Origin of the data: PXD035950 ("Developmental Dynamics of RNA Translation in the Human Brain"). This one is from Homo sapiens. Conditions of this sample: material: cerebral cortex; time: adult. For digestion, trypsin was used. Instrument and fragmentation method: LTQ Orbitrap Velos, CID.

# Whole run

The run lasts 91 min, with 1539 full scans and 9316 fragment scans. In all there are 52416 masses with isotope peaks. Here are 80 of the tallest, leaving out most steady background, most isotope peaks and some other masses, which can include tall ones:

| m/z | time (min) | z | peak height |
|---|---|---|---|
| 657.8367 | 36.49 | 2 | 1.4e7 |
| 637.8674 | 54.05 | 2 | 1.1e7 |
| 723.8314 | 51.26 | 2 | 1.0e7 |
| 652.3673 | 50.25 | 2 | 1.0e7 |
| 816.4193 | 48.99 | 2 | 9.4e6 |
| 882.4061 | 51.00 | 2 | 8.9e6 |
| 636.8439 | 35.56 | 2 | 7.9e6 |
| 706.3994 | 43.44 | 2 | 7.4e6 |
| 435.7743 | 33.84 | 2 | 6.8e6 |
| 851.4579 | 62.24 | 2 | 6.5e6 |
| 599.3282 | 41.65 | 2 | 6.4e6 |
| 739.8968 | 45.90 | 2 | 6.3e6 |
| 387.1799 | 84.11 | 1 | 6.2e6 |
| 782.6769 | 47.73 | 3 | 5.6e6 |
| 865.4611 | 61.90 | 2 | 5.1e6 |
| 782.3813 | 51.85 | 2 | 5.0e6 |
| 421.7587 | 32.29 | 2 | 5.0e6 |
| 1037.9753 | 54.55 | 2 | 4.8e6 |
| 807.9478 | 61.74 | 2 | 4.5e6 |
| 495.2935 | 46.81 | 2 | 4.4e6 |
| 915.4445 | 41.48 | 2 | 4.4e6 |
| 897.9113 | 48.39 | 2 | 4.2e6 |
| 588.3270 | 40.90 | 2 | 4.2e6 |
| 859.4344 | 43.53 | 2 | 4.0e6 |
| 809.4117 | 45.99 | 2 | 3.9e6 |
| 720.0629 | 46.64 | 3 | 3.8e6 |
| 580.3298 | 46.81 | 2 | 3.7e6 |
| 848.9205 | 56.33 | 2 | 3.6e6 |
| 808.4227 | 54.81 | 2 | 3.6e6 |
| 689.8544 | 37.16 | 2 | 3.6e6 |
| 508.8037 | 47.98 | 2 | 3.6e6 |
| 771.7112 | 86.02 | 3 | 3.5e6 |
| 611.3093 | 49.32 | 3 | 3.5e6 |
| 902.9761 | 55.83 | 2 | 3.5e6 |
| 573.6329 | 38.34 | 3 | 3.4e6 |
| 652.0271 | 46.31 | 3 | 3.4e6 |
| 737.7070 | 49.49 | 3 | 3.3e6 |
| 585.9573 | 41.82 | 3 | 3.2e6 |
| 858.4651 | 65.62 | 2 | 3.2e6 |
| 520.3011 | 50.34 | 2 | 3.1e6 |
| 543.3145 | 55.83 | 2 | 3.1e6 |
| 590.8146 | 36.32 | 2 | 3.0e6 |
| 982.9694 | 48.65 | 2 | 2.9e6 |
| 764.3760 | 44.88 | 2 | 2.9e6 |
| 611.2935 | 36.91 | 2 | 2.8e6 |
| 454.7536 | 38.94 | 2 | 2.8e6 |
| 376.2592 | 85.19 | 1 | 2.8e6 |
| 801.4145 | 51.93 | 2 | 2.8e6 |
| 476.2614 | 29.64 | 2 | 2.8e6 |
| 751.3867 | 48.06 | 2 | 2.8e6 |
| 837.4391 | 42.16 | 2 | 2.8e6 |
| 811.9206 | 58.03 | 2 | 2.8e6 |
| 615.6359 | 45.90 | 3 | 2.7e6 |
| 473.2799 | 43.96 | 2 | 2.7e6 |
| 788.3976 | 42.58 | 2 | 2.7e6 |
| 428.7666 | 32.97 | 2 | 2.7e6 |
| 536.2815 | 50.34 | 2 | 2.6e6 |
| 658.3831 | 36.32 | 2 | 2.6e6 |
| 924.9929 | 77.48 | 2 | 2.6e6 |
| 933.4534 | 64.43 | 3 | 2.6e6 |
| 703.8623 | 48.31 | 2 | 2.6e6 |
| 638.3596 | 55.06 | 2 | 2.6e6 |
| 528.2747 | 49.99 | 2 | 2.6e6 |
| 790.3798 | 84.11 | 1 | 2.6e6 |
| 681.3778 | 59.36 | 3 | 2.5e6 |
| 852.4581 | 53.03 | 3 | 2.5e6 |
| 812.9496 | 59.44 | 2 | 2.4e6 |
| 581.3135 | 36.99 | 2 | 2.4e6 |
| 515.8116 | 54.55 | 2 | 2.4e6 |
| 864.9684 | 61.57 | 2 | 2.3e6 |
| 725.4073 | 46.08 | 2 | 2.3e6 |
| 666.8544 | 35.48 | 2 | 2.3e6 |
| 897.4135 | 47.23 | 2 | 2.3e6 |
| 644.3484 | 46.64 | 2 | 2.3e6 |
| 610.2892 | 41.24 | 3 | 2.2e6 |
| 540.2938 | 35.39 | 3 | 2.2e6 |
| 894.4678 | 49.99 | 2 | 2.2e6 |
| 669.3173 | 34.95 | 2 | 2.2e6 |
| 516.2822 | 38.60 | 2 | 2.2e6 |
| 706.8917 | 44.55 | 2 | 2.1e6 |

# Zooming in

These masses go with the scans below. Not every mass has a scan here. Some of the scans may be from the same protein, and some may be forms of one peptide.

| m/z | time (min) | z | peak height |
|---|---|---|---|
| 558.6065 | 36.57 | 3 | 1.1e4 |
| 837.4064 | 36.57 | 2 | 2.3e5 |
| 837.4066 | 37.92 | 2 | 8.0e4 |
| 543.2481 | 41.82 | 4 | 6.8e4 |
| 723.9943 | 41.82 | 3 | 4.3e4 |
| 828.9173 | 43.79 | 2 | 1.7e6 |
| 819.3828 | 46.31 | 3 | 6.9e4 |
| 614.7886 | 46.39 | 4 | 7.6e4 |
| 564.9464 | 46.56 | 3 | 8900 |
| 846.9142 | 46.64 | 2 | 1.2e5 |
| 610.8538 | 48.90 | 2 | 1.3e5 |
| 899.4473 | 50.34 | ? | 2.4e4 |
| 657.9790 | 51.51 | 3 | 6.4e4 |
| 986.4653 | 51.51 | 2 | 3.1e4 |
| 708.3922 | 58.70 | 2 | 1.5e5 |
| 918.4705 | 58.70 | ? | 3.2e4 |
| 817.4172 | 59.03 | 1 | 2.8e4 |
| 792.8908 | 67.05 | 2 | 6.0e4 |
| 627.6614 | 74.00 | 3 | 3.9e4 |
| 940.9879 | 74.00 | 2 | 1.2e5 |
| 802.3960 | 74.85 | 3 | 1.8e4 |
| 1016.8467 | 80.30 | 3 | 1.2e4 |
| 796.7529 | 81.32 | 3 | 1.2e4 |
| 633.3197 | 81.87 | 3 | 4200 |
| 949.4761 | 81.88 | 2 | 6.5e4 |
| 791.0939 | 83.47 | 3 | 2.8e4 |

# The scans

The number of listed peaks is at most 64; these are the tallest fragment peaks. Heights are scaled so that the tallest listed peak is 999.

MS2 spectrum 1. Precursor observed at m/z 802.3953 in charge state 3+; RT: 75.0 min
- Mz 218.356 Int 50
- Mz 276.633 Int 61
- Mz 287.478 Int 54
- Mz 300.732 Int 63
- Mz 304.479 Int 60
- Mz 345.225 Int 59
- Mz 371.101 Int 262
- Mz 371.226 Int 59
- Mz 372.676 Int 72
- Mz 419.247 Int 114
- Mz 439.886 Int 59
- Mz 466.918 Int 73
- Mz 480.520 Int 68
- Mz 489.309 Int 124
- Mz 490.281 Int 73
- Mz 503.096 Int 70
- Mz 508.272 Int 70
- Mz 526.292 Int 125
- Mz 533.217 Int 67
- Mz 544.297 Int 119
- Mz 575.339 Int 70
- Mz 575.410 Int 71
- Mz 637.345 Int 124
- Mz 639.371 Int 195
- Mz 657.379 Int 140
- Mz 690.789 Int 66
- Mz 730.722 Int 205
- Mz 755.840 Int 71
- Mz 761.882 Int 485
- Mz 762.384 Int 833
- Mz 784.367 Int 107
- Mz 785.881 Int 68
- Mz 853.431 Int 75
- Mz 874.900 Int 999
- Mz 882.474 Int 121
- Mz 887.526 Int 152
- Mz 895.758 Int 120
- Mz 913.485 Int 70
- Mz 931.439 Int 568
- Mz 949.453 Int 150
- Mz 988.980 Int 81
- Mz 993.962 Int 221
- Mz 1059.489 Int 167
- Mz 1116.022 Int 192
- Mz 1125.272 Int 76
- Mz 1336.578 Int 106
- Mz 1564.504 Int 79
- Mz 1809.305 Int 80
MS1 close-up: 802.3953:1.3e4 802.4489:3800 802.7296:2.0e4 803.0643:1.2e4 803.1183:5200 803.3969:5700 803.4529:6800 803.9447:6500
Interpreted peaks:
* 874.900 = y16^2
* 931.439 = y17^2
* 639.371 = b6-H2O
* 657.379 = b6
* 526.292 = b5-H2O
* 637.345 = y5
* 544.297 = b5
* 419.247 = y3
* 853.431 = y7
* 490.281 = y4
Hits:
- ETVTILPGASFFSSDESFAMIR: good
Protein: Succinyl-CoA:3-ketoacid coenzyme A transferase 1, mitochondrial (OXCT1, P55809)

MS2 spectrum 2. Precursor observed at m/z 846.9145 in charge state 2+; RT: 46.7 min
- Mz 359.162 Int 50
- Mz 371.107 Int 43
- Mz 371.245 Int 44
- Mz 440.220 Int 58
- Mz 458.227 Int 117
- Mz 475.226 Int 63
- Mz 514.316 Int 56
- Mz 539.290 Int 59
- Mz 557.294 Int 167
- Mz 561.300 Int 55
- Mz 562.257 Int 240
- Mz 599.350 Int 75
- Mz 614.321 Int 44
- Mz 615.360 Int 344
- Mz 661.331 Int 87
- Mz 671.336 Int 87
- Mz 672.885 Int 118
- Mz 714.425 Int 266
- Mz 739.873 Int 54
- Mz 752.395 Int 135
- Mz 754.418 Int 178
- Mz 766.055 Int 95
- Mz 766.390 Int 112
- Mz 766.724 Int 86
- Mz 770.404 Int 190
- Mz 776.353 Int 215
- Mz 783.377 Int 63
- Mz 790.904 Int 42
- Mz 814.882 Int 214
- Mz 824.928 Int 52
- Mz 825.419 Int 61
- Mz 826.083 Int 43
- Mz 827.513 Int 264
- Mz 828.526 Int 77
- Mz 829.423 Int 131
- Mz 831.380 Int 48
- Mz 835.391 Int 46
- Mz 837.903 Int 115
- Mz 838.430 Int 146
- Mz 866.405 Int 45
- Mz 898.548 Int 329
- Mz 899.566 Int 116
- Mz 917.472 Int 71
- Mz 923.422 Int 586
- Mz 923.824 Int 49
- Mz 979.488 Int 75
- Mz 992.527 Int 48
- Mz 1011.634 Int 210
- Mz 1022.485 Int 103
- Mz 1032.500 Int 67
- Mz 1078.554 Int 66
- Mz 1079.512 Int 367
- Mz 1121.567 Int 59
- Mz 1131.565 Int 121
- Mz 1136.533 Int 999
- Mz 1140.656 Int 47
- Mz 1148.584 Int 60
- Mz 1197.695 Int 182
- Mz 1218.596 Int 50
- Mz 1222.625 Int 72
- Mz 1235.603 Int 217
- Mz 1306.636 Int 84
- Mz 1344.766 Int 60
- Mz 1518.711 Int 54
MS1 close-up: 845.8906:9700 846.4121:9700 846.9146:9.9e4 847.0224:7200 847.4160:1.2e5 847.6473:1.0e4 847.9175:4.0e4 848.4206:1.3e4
Interpreted peaks:
* 1136.533 = y11
* 923.422 = y8
* 1079.512 = y10
* 562.257 = y5
* 1235.603 = y12
* 776.353 = y7
* 770.404 = b9
* 557.294 = b6
* 752.395 = b9-H2O
* 1131.565 = b12
* 458.227 = b5
* 837.903 = parent-H2O^2
* 1022.485 = y9
* 671.336 = b8
* 661.331 = y6
* 1306.636 = y13
* 917.472 = b10
* 1032.500 = b11
* 475.226 = y4
* 440.220 = b5-H2O
* 739.873 = y15^2
* 1518.711 = b16
* 1218.596 = b13
* 614.321 = b7
Hits:
- VDTAAVGGVFDVSNADR: firm
Protein: Creatine kinase B-type (CKB, P12277)

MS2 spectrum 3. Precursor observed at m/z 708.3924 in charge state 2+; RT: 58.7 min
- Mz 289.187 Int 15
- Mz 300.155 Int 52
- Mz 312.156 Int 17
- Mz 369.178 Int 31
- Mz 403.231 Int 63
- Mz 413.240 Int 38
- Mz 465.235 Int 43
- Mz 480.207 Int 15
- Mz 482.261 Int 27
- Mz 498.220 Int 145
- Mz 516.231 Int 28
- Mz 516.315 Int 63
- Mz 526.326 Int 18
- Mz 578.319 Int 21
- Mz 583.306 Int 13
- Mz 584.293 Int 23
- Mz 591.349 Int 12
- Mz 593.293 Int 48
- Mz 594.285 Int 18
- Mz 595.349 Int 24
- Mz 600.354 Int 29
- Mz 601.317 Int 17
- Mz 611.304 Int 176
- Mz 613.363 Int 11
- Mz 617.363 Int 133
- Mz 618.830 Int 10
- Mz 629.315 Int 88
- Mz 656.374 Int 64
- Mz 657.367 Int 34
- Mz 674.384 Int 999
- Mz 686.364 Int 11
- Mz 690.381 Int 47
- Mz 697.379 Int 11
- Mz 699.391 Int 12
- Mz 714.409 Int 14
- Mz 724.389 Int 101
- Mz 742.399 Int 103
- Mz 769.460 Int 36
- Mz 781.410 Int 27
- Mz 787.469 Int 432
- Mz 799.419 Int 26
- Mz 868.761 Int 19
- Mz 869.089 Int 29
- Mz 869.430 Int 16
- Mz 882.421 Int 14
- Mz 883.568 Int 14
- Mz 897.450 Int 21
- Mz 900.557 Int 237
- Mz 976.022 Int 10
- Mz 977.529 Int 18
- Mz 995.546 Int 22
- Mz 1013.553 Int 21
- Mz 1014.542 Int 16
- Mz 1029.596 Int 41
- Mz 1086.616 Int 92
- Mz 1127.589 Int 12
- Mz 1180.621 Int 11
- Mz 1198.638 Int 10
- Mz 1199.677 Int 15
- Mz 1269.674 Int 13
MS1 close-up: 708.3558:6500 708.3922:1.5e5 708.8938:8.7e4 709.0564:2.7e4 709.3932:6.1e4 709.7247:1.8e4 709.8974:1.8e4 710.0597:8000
Interpreted peaks:
* 674.384 = y7
* 787.469 = y8
* 900.557 = y9
* 611.304 = b6-H2O
* 498.220 = b5-H2O
* 617.363 = y6
* 742.399 = b7
* 724.389 = b7-H2O
* 1086.616 = y11
* 629.315 = b6
* 656.374 = y7-H2O
* 516.315 = y5
* 403.231 = y4
* 300.155 = int LGE
* 1029.596 = y10
* 413.240 = int LGEL
* 769.460 = y8-H2O
* 369.178 = b4-H2O
* 600.354 = y12^2
* 516.231 = b5
* 781.410 = b8-H2O
* 799.419 = b8
* 995.546 = b10-H2O
* 1013.553 = b10
* 601.317 = a6
* 312.156 = b3-H2O
* 289.187 = y3
* 714.409 = a7
* 1269.674 = b13
* 1127.589 = b11
* 591.349 = y12-H2O^2
* 699.391 = parent-H2O^2
* 1180.621 = b12-H2O
* 1198.638 = b12
Hits:
- Q(deam)SLGELIGTLNAAK: firm
Protein: Triosephosphate isomerase (TPI1, P60174)

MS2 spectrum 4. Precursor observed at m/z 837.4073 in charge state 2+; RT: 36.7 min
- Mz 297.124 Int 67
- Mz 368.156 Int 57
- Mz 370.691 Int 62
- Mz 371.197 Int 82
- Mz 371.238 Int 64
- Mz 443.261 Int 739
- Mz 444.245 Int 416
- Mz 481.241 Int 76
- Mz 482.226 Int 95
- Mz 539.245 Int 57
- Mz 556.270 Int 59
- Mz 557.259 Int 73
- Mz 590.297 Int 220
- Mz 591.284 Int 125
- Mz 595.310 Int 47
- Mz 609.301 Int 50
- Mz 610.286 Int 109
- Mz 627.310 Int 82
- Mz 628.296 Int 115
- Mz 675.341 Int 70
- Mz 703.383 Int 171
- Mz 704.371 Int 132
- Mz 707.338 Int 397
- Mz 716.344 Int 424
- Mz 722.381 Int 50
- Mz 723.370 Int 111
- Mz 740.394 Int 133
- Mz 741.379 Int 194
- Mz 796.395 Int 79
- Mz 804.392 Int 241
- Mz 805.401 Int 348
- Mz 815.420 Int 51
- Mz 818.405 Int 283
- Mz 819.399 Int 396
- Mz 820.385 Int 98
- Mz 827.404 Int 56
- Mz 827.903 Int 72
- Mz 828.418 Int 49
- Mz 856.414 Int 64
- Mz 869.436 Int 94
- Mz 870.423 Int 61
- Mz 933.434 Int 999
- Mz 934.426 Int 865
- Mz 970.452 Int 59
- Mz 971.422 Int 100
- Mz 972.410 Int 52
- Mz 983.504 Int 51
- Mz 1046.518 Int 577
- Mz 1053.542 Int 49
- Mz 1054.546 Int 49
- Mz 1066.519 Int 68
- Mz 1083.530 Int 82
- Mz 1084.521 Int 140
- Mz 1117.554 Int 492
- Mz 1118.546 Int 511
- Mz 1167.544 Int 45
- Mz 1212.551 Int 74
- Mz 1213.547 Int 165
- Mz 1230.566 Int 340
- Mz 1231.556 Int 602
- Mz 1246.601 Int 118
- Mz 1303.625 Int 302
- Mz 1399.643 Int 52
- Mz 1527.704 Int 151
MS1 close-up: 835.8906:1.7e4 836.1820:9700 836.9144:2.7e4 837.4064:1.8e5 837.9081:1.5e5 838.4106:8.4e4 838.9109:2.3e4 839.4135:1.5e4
Interpreted peaks:
* 933.434 = y8
* 443.261 = y4
* 1231.556 = b11
* 1046.518 = y9
* 1117.554 = y10
* 716.344 = y13^2
* 707.338 = y13-H2O^2
* 1303.625 = y12
* 818.405 = y7
* 590.297 = y5
* 741.379 = b7
* 703.383 = y6
* 1213.547 = b11-H2O
* 1527.704 = b14
* 1084.521 = b10
* 1246.601 = y11
* 628.296 = b6
* 723.370 = b7-H2O
* 610.286 = b6-H2O
* 971.422 = b9
* 869.436 = y8-CH4SO
* 371.197 = b3
* 557.259 = b5
* 1066.519 = b10-H2O
* 856.414 = b8
* 539.245 = b5-H2O
* 1399.643 = b13
Hits:
- LEQGQ(deam)AIDDLM(ox)PAQK: good
Protein: Creatine kinase B-type (CKB, P12277)

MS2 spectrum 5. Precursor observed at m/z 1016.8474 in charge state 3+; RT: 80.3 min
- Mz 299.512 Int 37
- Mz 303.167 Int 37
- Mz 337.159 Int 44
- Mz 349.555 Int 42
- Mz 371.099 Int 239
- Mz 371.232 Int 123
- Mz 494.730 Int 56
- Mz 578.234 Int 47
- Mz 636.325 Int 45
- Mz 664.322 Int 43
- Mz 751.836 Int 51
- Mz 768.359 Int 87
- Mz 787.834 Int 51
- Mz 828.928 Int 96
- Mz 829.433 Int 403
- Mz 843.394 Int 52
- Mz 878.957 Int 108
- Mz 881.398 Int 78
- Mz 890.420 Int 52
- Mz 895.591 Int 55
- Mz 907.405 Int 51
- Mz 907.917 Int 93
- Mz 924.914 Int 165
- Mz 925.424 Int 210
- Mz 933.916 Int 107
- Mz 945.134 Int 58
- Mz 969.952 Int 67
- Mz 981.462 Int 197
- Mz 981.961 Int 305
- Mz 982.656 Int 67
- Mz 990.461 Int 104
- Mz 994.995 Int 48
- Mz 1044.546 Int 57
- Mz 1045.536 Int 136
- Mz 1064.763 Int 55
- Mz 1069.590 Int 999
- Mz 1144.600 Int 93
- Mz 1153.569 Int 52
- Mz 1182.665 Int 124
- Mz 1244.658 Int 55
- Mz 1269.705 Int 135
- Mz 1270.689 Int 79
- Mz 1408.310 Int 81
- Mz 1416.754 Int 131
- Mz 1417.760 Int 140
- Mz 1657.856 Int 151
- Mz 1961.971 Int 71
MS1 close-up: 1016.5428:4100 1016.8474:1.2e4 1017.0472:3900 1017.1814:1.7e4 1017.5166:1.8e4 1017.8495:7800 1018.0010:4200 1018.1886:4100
Interpreted peaks:
* 1069.590 = y9
* 981.961 = b18-NH3^2
* 925.424 = b17-NH3^2
* 981.462 = b18-H2O^2
* 924.914 = b17-H2O^2
* 1417.760 = y12 isotope
* 1269.705 = y11
* 1416.754 = y12
* 1182.665 = y10
* 933.916 = b17^2
* 990.461 = b18^2
* 881.398 = b16-H2O^2
* 890.420 = b16^2
* 751.836 = b14-NH3^2
Hits:
- VN(deam)GELRQEGETSSMIFSIPYIISYVSK: tentative
- VNGELRQ(deam)EGETSSMIFSIPYIISYVSK: speculative
Protein: Oxaloacetate tautomerase FAHD1, mitochondrial (FAHD1, Q6P587), if the peptide is right

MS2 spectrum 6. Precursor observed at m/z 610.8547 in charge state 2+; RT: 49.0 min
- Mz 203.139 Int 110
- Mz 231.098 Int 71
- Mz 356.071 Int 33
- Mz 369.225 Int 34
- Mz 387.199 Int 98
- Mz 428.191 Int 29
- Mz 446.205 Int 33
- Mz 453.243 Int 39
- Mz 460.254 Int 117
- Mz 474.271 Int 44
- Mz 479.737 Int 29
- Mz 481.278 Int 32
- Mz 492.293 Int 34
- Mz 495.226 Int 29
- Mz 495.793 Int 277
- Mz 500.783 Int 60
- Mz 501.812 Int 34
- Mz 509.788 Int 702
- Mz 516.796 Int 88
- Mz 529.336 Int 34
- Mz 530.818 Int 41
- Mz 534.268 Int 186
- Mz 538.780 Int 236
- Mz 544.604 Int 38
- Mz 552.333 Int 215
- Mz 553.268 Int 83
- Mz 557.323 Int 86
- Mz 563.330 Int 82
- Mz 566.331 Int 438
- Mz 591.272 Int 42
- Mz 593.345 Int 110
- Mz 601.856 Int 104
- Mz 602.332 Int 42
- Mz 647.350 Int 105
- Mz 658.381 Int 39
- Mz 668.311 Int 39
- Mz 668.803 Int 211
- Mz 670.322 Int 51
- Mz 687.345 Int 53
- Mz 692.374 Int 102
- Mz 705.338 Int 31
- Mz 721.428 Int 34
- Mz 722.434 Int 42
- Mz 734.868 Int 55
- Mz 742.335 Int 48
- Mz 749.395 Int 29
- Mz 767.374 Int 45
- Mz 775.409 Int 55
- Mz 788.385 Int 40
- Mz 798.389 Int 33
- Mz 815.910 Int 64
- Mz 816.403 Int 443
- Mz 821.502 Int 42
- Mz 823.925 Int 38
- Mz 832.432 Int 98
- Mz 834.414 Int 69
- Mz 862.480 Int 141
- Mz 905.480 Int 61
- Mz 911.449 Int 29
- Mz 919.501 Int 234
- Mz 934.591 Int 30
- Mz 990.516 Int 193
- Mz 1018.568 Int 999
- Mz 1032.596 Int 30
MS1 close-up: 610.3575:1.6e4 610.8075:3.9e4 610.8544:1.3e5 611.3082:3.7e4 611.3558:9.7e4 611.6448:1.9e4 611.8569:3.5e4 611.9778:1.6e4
Interpreted peaks:
* 1018.568 = b11
* 509.788 = b11^2
* 566.331 = b12^2
* 919.501 = b10
* 862.480 = b9
* 460.254 = b10^2
* 203.139 = y2
* 692.374 = b7
* 516.796 = y11-H2O^2
* 557.323 = b12-H2O^2
* 563.330 = b6
* 500.783 = b11-H2O^2
* 658.381 = y7
* 529.336 = y6
* 492.293 = b5
* 749.395 = b8
Hits:
- VAHALAEGLGVIA: firm
Protein: Triosephosphate isomerase (TPI1, P60174)

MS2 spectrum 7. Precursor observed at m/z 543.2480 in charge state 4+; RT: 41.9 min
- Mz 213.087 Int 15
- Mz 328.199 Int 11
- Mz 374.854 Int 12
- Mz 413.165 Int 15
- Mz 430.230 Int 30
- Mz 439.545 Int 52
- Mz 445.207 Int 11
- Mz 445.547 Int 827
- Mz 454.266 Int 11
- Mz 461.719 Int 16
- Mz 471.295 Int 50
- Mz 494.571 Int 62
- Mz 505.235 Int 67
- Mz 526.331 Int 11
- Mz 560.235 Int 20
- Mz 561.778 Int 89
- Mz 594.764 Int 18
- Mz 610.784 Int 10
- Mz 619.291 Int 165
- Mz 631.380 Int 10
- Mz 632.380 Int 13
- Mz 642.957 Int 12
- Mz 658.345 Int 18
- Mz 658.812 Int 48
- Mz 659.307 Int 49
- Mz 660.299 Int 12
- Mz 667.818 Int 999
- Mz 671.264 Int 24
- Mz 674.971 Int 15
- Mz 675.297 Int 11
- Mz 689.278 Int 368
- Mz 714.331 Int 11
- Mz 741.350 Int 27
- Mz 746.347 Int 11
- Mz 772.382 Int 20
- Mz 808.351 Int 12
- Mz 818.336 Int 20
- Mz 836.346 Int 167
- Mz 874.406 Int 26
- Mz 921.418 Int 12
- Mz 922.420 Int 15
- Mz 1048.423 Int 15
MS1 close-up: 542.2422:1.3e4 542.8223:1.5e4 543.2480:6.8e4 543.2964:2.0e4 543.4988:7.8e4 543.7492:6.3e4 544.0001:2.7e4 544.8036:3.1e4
Interpreted peaks:
* 667.818 = y12^2
* 445.547 = y12^3
* 689.278 = b6
* 836.346 = b7
* 619.291 = y11^2
* 561.778 = y10^2
* 505.235 = y9^2
* 494.571 = y13^3
* 659.307 = y12-NH3^2
* 658.812 = y12-H2O^2
* 741.350 = y13^2
* 671.264 = b6-H2O
* 818.336 = b7-H2O
* 560.235 = b5
* 461.719 = y8^2
* 413.165 = int PAED
* 213.087 = int PD
* 674.971 = y18^3
* 1048.423 = b9
* 374.854 = y10^3
* 808.351 = a7
* 445.207 = b4
* 714.331 = y6
* 675.297 = b18^3
Hits:
- FPAEDEFPDLSAHNNHMAK: firm
Protein: Creatine kinase B-type (CKB, P12277)

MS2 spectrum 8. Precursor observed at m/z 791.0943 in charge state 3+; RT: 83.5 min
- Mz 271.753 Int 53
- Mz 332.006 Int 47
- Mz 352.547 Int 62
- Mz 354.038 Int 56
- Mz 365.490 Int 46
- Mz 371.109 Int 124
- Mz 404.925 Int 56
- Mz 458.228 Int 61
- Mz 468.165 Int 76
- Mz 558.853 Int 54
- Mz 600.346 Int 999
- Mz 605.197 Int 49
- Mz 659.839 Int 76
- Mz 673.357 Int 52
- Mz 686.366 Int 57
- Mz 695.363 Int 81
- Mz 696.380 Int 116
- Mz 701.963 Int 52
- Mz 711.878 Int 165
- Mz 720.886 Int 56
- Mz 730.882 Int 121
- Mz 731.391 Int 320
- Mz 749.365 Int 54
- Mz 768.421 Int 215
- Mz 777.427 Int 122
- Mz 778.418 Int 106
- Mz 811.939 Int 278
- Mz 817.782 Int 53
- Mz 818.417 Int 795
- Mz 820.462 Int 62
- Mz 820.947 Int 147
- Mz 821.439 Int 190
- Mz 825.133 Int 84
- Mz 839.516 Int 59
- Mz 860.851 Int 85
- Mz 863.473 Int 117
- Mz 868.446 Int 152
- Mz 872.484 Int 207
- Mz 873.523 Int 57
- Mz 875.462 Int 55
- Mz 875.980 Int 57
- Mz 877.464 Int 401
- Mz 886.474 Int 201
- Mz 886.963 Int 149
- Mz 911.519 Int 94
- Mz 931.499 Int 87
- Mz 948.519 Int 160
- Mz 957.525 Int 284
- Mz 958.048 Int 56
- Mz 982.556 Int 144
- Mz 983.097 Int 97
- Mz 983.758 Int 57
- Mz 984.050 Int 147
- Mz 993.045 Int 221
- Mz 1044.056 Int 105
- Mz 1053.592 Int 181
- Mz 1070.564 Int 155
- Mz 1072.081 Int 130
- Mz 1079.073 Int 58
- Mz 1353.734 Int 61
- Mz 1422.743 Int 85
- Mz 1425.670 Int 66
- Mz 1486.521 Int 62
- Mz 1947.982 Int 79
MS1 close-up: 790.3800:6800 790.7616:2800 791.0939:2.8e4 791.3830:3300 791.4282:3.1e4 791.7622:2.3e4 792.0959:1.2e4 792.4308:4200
Interpreted peaks:
* 600.346 = y6
* 818.417 = y8
* 731.391 = y7
* 957.525 = y20^2
* 993.045 = y21^2
* 872.484 = y18^2
* 1053.592 = b12
* 948.519 = y20-H2O^2
* 984.050 = y21-H2O^2
* 982.556 = b11
* 1072.081 = y23^2
* 730.882 = y15^2
* 863.473 = y18-H2O^2
* 778.418 = y16-H2O^2
* 911.519 = b10
* 931.499 = y9
* 1422.743 = b16-H2O
* 695.363 = y14^2
* 659.839 = y13^2
* 458.228 = b5
* 1353.734 = b15
Hits:
- DLSAAGIGLLAAATQSLSMPASLGR: firm
Protein: Matrin-3 (MATR3, P43243)

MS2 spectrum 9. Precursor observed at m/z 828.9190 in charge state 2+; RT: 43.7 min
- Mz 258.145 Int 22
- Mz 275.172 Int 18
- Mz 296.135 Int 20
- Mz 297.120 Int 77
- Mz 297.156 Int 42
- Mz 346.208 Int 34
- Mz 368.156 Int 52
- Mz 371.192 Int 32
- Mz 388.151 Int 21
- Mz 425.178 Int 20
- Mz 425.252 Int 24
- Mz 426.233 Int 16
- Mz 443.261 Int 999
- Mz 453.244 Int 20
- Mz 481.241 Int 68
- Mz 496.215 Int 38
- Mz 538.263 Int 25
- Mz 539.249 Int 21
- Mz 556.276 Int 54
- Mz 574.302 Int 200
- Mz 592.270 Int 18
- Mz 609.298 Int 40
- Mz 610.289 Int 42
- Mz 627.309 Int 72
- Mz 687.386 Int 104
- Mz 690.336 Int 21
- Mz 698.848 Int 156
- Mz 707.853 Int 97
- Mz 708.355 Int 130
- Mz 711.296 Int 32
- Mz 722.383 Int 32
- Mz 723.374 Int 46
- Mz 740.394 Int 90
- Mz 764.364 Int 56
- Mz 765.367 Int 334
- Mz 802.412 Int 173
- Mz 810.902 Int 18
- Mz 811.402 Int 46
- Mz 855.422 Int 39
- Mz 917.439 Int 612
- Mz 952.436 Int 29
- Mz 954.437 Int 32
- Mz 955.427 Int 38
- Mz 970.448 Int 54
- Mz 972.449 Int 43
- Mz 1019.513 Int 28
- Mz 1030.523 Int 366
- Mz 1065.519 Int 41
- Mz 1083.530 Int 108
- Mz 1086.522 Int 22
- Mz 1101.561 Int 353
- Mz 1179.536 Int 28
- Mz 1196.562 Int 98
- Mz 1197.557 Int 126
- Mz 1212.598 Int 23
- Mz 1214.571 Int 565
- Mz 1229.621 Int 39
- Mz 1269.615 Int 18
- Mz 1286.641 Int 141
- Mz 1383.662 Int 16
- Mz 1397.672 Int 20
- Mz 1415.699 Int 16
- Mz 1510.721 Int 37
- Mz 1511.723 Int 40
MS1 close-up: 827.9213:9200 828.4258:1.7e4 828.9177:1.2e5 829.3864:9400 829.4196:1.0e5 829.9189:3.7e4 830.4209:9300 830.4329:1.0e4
Relative to scan 4, the neutral mass is about 16.98 Da lighter. The peaks in common include that scan's b3 and y4. Moved by the same mass, divided by the ion's charge: that scan's b11 to 1214.571, b14 to 1510.721, y11 to 1229.621, y12 to 1286.641, y13^2 to 707.853.
Interpreted peaks:
* 443.261 = y4
* 917.439 = y8
* 1214.571 = b11
* 1030.523 = y9
* 1101.561 = y10
* 574.302 = y5
* 802.412 = y7
* 698.848 = y13-H2O^2
* 1286.641 = y12
* 708.355 = y13^2 isotope
* 1197.557 = b11-H2O isotope
* 1083.530 = b10
* 687.386 = y6
* 1196.562 = b11-H2O
* 707.853 = y13^2
* 740.394 = b7
* 627.309 = b6
* 970.448 = b9
* 556.276 = b5
* 723.374 = b7-NH3
* 610.289 = b6-NH3
* 297.156 = int PAQ
* 1065.519 = b10-H2O
* 609.298 = b6-H2O
* 1511.723 = b14 isotope
* 1229.621 = y11
* 855.422 = b8
* 1510.721 = b14
* 346.208 = y3
* 722.383 = b7-H2O
* 371.192 = b3
* 952.436 = b9-H2O
* 538.263 = b5-H2O
* 425.252 = y4-H2O
* 1212.598 = y11-NH3
* 258.145 = y2-NH3
* 539.249 = b5-NH3
* 1397.672 = y13-NH3
* 275.172 = y2
* 1269.615 = y12-NH3
* 426.233 = y4-NH3
Hits:
- LEQGQAIDDLMPAQK: firm
Protein: Creatine kinase B-type (CKB, P12277)

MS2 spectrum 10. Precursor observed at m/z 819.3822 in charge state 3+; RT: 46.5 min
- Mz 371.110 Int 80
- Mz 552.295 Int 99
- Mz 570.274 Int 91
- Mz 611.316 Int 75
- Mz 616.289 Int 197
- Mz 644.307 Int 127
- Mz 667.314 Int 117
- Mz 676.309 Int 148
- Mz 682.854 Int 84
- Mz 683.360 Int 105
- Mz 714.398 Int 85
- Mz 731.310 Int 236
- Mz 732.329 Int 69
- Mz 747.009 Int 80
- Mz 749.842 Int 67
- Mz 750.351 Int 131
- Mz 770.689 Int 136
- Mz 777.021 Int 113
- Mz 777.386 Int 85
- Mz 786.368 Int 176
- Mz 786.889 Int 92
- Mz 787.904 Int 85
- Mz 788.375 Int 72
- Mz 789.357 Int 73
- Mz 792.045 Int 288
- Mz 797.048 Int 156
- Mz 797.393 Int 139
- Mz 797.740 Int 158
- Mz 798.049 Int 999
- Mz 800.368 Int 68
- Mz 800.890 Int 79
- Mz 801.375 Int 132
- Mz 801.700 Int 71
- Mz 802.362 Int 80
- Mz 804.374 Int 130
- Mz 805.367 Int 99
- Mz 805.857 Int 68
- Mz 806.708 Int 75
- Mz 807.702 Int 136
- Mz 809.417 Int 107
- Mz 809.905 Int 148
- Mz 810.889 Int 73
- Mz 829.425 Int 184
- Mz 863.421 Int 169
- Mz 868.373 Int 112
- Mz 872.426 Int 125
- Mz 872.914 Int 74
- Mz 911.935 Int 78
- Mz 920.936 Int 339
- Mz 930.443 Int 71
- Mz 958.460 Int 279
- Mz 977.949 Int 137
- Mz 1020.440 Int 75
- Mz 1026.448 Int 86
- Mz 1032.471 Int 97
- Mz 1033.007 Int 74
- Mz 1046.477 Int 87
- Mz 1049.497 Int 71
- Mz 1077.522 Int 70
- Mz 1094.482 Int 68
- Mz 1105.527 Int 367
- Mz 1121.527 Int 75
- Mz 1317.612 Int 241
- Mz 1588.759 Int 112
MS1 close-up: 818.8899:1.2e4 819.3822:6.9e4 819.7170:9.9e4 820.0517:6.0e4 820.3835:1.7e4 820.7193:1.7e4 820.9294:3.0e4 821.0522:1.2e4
Interpreted peaks:
* 798.049 = parent-CH4SO^3
* 1105.527 = b9
* 920.936 = b16^2
* 958.460 = b8
* 1317.612 = b11
* 731.310 = y6
* 616.289 = y5
* 829.425 = b7
* 786.368 = b14-NH3^2
* 863.421 = b15^2
* 676.309 = y12^2
* 977.949 = b17^2
* 750.351 = b13-H2O^2
* 804.374 = y7-CH4SO
* 644.307 = y12-CH4SO^2
* 667.314 = y12-H2O^2
* 1588.759 = b14
* 868.373 = y7
* 805.367 = y14-H2O^2
* 570.274 = y10^2
* 1046.477 = b18^2
* 1026.448 = y9
* 714.398 = b6
* 911.935 = b16-H2O^2
* 1020.440 = y18^2
* 1121.527 = y10-H2O
* 805.857 = y14-NH3^2
* 749.842 = y13^2
Hits:
- LRFPAEDEFPDLSAHN(deam)NHM(ox)AK: good
- LRFPAEDEFPDLSAHNN(deam)HM(ox)AK: speculative
Protein: Creatine kinase B-type (CKB, P12277)

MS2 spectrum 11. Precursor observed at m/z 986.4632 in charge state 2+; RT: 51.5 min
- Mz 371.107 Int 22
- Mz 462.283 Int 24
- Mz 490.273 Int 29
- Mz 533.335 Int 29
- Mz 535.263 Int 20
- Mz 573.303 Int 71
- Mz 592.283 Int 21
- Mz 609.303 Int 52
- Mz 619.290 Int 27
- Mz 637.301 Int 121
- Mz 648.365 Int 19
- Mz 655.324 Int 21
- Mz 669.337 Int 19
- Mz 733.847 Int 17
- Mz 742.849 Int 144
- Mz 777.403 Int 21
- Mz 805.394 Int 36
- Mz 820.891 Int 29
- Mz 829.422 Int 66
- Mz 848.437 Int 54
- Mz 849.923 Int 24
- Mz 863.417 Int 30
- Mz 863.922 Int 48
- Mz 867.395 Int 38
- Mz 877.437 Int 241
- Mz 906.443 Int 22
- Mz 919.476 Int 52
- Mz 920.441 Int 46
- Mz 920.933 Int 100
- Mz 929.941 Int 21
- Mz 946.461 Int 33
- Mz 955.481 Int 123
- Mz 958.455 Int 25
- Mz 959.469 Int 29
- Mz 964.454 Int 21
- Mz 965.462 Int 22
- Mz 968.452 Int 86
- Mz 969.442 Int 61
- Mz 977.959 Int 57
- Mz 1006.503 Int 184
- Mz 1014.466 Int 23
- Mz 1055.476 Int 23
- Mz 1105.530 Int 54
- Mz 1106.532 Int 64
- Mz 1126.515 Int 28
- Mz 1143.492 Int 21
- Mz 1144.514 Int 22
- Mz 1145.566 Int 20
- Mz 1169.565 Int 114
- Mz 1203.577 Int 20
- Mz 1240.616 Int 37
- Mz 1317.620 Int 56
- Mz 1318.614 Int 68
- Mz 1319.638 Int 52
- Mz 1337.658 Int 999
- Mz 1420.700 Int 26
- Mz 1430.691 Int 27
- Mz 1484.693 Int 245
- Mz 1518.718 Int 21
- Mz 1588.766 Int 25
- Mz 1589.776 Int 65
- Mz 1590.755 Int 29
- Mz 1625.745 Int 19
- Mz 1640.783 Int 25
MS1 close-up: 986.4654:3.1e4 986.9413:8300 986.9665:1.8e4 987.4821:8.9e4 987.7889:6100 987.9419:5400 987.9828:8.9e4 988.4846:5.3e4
Compared with scan 10, the neutral mass is about 484.21 Da lighter. The peaks in common include scan 10's b7, b8, b9, b11, b14 and b15^2.
Interpreted peaks:
* 637.301 = y6-H2O
* 920.933 = y16-H2O^2
* 1318.614 = b11 isotope
* 829.422 = b7
* 1106.532 = b9 isotope
* 977.959 = parent-NH3^2
* 1317.620 = b11
* 1105.530 = b9
* 863.922 = b15^2 isotope
* 920.441 = b16^2
* 867.395 = y8
* 863.417 = b15^2
* 1430.691 = b12
* 958.455 = b8
* 1588.766 = b14
* 1014.466 = y9
* 1143.492 = y10
* 655.324 = y6
Hits:
- LRFPAEDEFPDLSAHNN: firm
Protein: Creatine kinase B-type (CKB, P12277)

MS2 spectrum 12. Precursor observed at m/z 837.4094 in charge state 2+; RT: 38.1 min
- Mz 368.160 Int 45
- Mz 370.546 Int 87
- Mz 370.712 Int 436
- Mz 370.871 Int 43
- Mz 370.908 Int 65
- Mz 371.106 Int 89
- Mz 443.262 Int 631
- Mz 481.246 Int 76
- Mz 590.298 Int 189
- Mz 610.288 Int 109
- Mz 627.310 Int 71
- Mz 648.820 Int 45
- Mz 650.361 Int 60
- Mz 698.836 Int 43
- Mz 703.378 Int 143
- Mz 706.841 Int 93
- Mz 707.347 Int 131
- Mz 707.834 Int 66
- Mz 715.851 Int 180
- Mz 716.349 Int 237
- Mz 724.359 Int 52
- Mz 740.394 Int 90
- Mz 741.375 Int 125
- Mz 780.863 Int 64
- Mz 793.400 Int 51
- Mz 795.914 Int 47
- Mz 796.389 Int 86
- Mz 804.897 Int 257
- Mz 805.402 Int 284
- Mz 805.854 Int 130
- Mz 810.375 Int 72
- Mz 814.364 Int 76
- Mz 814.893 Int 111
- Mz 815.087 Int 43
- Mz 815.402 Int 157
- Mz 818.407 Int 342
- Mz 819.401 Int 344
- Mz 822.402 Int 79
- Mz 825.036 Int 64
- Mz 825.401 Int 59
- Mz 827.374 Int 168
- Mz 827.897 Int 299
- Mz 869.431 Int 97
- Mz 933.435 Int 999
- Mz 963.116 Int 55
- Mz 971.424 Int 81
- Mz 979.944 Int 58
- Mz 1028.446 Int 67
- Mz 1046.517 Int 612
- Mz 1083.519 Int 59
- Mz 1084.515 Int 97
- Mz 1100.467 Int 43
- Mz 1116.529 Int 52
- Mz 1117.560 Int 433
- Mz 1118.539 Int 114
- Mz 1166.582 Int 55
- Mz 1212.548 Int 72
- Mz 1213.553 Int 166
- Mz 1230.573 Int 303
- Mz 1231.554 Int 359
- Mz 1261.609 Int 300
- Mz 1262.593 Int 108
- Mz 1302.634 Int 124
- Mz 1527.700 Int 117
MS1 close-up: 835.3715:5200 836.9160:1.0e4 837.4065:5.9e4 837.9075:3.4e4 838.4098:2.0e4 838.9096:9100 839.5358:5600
Same precursor as scan 4. A modification may sit on another residue here, which would move the fragments between the two sites. Shared peaks include scan 4's y4, y5, y6, y7, y8, y9, y10 and y13^2.
Interpreted peaks:
* 933.435 = y8
* 443.262 = y4
* 1046.517 = y9
* 1117.560 = y10
* 1231.554 = b11
* 818.407 = y7
* 805.402 = parent-CH4SO^2
* 716.349 = y13^2
* 590.298 = y5
* 703.378 = y6
* 741.375 = b7
* 1302.634 = y12
* 1527.700 = b14
* 610.288 = b6-H2O
* 869.431 = y8-CH4SO
* 1084.515 = b10
* 971.424 = b9
* 707.834 = y13-NH3^2
* 780.863 = y14^2
* 724.359 = b7-NH3
Hits:
- LEQ(deam)GQAIDDLM(ox)PAQK: fair
- LEQGQAIDDLM(ox)PAQK via the M+1 peak: speculative
Protein: Creatine kinase B-type (CKB, P12277)

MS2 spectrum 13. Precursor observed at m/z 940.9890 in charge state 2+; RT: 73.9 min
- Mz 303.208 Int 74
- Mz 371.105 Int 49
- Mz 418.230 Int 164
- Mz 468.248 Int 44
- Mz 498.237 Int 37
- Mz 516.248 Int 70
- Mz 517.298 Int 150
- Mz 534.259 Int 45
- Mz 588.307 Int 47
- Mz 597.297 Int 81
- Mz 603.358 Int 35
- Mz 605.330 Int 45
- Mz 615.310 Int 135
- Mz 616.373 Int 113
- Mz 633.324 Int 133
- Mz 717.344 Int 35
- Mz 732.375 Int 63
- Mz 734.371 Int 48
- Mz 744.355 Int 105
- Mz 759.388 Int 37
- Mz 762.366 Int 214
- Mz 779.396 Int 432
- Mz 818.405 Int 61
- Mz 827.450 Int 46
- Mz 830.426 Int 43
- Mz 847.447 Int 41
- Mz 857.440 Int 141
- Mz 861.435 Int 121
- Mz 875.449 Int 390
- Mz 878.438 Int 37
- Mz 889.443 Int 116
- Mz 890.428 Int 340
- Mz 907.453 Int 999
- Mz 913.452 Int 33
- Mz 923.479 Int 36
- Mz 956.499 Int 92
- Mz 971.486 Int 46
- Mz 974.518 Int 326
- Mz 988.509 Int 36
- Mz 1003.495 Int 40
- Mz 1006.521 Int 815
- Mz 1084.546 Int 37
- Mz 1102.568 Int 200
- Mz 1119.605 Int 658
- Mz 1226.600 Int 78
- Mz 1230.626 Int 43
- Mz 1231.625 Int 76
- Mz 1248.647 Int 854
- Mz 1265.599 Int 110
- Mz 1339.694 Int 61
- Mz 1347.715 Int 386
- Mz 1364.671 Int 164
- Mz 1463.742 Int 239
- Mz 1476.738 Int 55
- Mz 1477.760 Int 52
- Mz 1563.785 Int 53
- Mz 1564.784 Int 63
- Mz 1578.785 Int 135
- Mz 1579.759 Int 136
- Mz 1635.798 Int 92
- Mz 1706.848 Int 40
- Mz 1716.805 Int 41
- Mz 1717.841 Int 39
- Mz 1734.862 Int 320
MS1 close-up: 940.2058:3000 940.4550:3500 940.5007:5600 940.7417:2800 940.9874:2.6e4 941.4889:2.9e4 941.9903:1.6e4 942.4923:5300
Interpreted peaks:
* 907.453 = y8
* 1248.647 = y11
* 1006.521 = y9
* 1119.605 = y10
* 779.396 = y7
* 875.449 = b8
* 1347.715 = y12
* 890.428 = y8-NH3
* 974.518 = b9
* 1734.862 = b16
* 1463.742 = b13
* 762.366 = b7
* 1102.568 = b10
* 418.230 = y4
* 1364.671 = b12
* 517.298 = y5
* 857.440 = b8-H2O
* 615.310 = b6-H2O
* 1578.785 = b14
* 633.324 = b6
* 889.443 = y8-H2O
* 616.373 = y6
* 1265.599 = b11
* 744.355 = b7-H2O
* 956.499 = b9-H2O
* 1635.798 = b15
* 1231.625 = y11-NH3
* 516.248 = b5-H2O
* 1564.784 = y14 isotope
* 1563.785 = y14
* 734.371 = a7
* 605.330 = a6
* 534.259 = b5
* 1230.626 = y11-H2O
* 1717.841 = b16-NH3
* 988.509 = y9-H2O
Hits:
- LGFSEVELVQM(diox)VVDGVK: good
Protein: Creatine kinase B-type (CKB, P12277)

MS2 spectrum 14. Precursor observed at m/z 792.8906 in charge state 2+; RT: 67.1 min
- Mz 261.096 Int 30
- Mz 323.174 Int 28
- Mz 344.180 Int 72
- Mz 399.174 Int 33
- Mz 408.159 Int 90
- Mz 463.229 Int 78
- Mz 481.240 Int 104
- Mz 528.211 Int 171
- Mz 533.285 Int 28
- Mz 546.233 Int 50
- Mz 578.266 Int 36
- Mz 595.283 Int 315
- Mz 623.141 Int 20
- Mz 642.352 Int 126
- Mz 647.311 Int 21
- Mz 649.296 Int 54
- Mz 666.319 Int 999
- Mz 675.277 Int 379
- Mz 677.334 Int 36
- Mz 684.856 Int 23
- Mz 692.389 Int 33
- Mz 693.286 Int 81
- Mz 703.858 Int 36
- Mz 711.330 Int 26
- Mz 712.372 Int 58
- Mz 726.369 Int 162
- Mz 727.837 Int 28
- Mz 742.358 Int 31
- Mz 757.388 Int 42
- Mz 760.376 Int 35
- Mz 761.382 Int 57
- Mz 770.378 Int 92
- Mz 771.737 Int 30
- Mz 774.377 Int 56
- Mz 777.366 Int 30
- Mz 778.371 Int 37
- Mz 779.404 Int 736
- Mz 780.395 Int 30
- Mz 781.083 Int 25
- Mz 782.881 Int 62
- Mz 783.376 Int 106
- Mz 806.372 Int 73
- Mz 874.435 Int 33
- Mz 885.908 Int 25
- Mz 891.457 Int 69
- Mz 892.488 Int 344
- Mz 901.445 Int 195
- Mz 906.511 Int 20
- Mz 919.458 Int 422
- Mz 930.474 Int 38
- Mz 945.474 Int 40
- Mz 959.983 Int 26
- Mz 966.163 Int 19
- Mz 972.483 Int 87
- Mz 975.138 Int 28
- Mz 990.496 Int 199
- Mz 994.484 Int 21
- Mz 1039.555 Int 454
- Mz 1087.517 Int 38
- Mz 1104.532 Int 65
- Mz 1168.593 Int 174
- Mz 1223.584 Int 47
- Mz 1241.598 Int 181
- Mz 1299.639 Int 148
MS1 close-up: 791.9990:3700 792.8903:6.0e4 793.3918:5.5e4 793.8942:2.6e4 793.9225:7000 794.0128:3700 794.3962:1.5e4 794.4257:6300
Interpreted peaks:
* 666.319 = y6
* 779.404 = y7
* 1039.555 = y9
* 919.458 = b8
* 675.277 = b6-H2O
* 892.488 = y8
* 595.283 = y5
* 990.496 = b9
* 901.445 = b8-H2O
* 1241.598 = b11
* 1168.593 = y10
* 528.211 = b5-H2O
* 726.369 = b13^2
* 1299.639 = y11
* 481.240 = y4
* 408.159 = int MEF
* 972.483 = b9-H2O
* 693.286 = b6
* 463.229 = y4-H2O
* 806.372 = b7
* 344.180 = y3
* 891.457 = a8
* 1104.532 = b10
* 649.296 = y6-NH3
* 1223.584 = b11-H2O
* 1087.517 = b10-NH3
Hits:
- EGVMEFLLANHPLD: firm
Protein: NADH-ubiquinone oxidoreductase 75 kDa subunit, mitochondrial (NDUFS1, P28331)

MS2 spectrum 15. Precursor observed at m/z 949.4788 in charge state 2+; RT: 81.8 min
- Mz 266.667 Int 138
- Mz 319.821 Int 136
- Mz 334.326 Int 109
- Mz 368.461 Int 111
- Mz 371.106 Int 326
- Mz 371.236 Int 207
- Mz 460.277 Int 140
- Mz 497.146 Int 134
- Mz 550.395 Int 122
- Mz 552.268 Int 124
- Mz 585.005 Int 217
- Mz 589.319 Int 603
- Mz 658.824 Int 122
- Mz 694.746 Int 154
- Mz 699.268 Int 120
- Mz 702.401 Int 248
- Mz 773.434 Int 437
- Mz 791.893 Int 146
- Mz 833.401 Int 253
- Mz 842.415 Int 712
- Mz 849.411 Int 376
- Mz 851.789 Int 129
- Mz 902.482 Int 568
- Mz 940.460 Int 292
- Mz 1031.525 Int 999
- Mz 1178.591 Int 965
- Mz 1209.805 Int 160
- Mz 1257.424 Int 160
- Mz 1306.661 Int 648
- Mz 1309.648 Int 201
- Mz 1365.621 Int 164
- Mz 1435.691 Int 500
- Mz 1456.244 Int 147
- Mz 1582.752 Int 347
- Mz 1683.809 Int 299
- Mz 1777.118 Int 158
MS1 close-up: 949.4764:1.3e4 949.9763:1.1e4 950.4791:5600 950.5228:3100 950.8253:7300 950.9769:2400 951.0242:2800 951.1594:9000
Interpreted peaks:
* 1031.525 = y9
* 1178.591 = y10
* 842.415 = y14^2
* 1306.661 = y11
* 589.319 = y5
* 902.482 = y8
* 1435.691 = y12
* 773.434 = y7
* 849.411 = b7-H2O
* 1582.752 = y13
* 1683.809 = y14
* 940.460 = parent-H2O^2
* 833.401 = y14-H2O^2
* 702.401 = y6
* 1309.648 = b11
* 791.893 = y13^2
* 460.277 = y4
Hits:
- TITFEQFQ(deam)EALEELAK: firm
Protein: Tubulin polymerization-promoting protein (TPPP, O94811)

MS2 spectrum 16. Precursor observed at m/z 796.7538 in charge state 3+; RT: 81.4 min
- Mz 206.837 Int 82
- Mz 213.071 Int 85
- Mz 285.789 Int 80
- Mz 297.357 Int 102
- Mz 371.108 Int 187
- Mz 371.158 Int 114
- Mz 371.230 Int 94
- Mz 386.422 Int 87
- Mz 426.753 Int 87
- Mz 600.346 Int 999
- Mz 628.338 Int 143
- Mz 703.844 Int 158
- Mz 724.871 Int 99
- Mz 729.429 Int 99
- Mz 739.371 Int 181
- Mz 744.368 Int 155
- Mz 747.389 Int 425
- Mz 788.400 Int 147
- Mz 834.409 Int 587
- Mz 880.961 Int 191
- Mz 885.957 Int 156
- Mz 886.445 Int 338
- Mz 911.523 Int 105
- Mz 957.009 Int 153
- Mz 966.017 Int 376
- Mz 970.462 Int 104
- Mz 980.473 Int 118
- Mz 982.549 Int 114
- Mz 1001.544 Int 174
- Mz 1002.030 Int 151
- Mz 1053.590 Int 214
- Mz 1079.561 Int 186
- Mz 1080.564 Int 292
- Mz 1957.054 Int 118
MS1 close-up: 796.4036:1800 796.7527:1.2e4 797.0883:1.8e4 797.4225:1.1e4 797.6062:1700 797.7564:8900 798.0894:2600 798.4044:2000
Relative to scan 8, this peptide measures about 16.98 Da heavier. Recurring here: that scan's b10, b11, b12 and y6. Moved by the same mass, divided by the ion's charge: that scan's y14^2 to 703.844, y15^2 to 739.371, y18^2 to 880.961, y20^2 to 966.017, y21^2 to 1001.544.
Interpreted peaks:
* 600.346 = y6
* 834.409 = y8
* 747.389 = y7
* 966.017 = y20^2
* 1080.564 = y23^2
* 1053.590 = b12
* 880.961 = y18^2
* 739.371 = y15^2
* 1001.544 = y21^2
* 703.844 = y14^2
* 957.009 = y20-H2O^2
* 628.338 = b7
* 982.549 = b11
* 911.523 = b10
Hits:
- DLSAAGIGLLAAATQ(deam)SLSM(ox)PASLGR: good
Protein: Matrin-3 (MATR3, P43243)

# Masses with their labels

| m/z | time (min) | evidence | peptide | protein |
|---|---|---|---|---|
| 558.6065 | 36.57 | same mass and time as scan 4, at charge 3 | LEQGQ(deam)AIDDLM(ox)PAQK | CKB |
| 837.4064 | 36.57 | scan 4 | LEQGQ(deam)AIDDLM(ox)PAQK | CKB |
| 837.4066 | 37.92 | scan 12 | LEQ(deam)GQAIDDLM(ox)PAQK (uncertain) | CKB |
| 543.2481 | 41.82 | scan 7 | FPAEDEFPDLSAHNNHMAK | CKB |
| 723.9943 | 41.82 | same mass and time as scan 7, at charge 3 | FPAEDEFPDLSAHNNHMAK | CKB |
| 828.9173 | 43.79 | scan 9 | LEQGQAIDDLMPAQK | CKB |
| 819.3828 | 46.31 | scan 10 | LRFPAEDEFPDLSAHN(deam)NHM(ox)AK (site uncertain) | CKB |
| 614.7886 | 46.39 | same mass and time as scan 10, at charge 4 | LRFPAEDEFPDLSAHN(deam)NHM(ox)AK (site uncertain) | CKB |
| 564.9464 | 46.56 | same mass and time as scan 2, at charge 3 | VDTAAVGGVFDVSNADR | CKB |
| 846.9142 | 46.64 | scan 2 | VDTAAVGGVFDVSNADR | CKB |
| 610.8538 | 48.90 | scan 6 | VAHALAEGLGVIA | TPI1 |
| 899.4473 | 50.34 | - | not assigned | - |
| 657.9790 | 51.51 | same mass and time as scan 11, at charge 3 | LRFPAEDEFPDLSAHNN | CKB |
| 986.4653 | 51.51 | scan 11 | LRFPAEDEFPDLSAHNN | CKB |
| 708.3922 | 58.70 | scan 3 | Q(deam)SLGELIGTLNAAK | TPI1 |
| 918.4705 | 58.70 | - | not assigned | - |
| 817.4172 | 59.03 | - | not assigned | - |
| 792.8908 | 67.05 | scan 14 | EGVMEFLLANHPLD | NDUFS1 |
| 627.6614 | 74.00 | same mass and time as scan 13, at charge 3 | LGFSEVELVQM(diox)VVDGVK | CKB |
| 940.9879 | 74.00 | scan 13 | LGFSEVELVQM(diox)VVDGVK | CKB |
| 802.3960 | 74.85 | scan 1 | ETVTILPGASFFSSDESFAMIR | OXCT1 |
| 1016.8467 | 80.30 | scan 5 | VN(deam)GELRQEGETSSMIFSIPYIISYVSK (only a guess) | FAHD1, if the peptide is right |
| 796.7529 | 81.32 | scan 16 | DLSAAGIGLLAAATQ(deam)SLSM(ox)PASLGR | MATR3 |
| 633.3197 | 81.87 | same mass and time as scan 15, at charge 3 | TITFEQFQ(deam)EALEELAK | TPPP |
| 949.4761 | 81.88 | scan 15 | TITFEQFQ(deam)EALEELAK | TPPP |
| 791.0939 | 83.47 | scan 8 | DLSAAGIGLLAAATQSLSMPASLGR | MATR3 |

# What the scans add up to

- Scans 2, 4, 7, 9, 10, 11, 12 and 13: 6 peptides of Creatine kinase B-type (CKB, P12277). These scans cover residues 12-32, 325-358 and 367-381 of its 381 residues.
- Scans 3 and 6: 2 peptides of Triosephosphate isomerase (TPI1, P60174). These scans cover residues 20-33 and 114-126 of its 249 residues.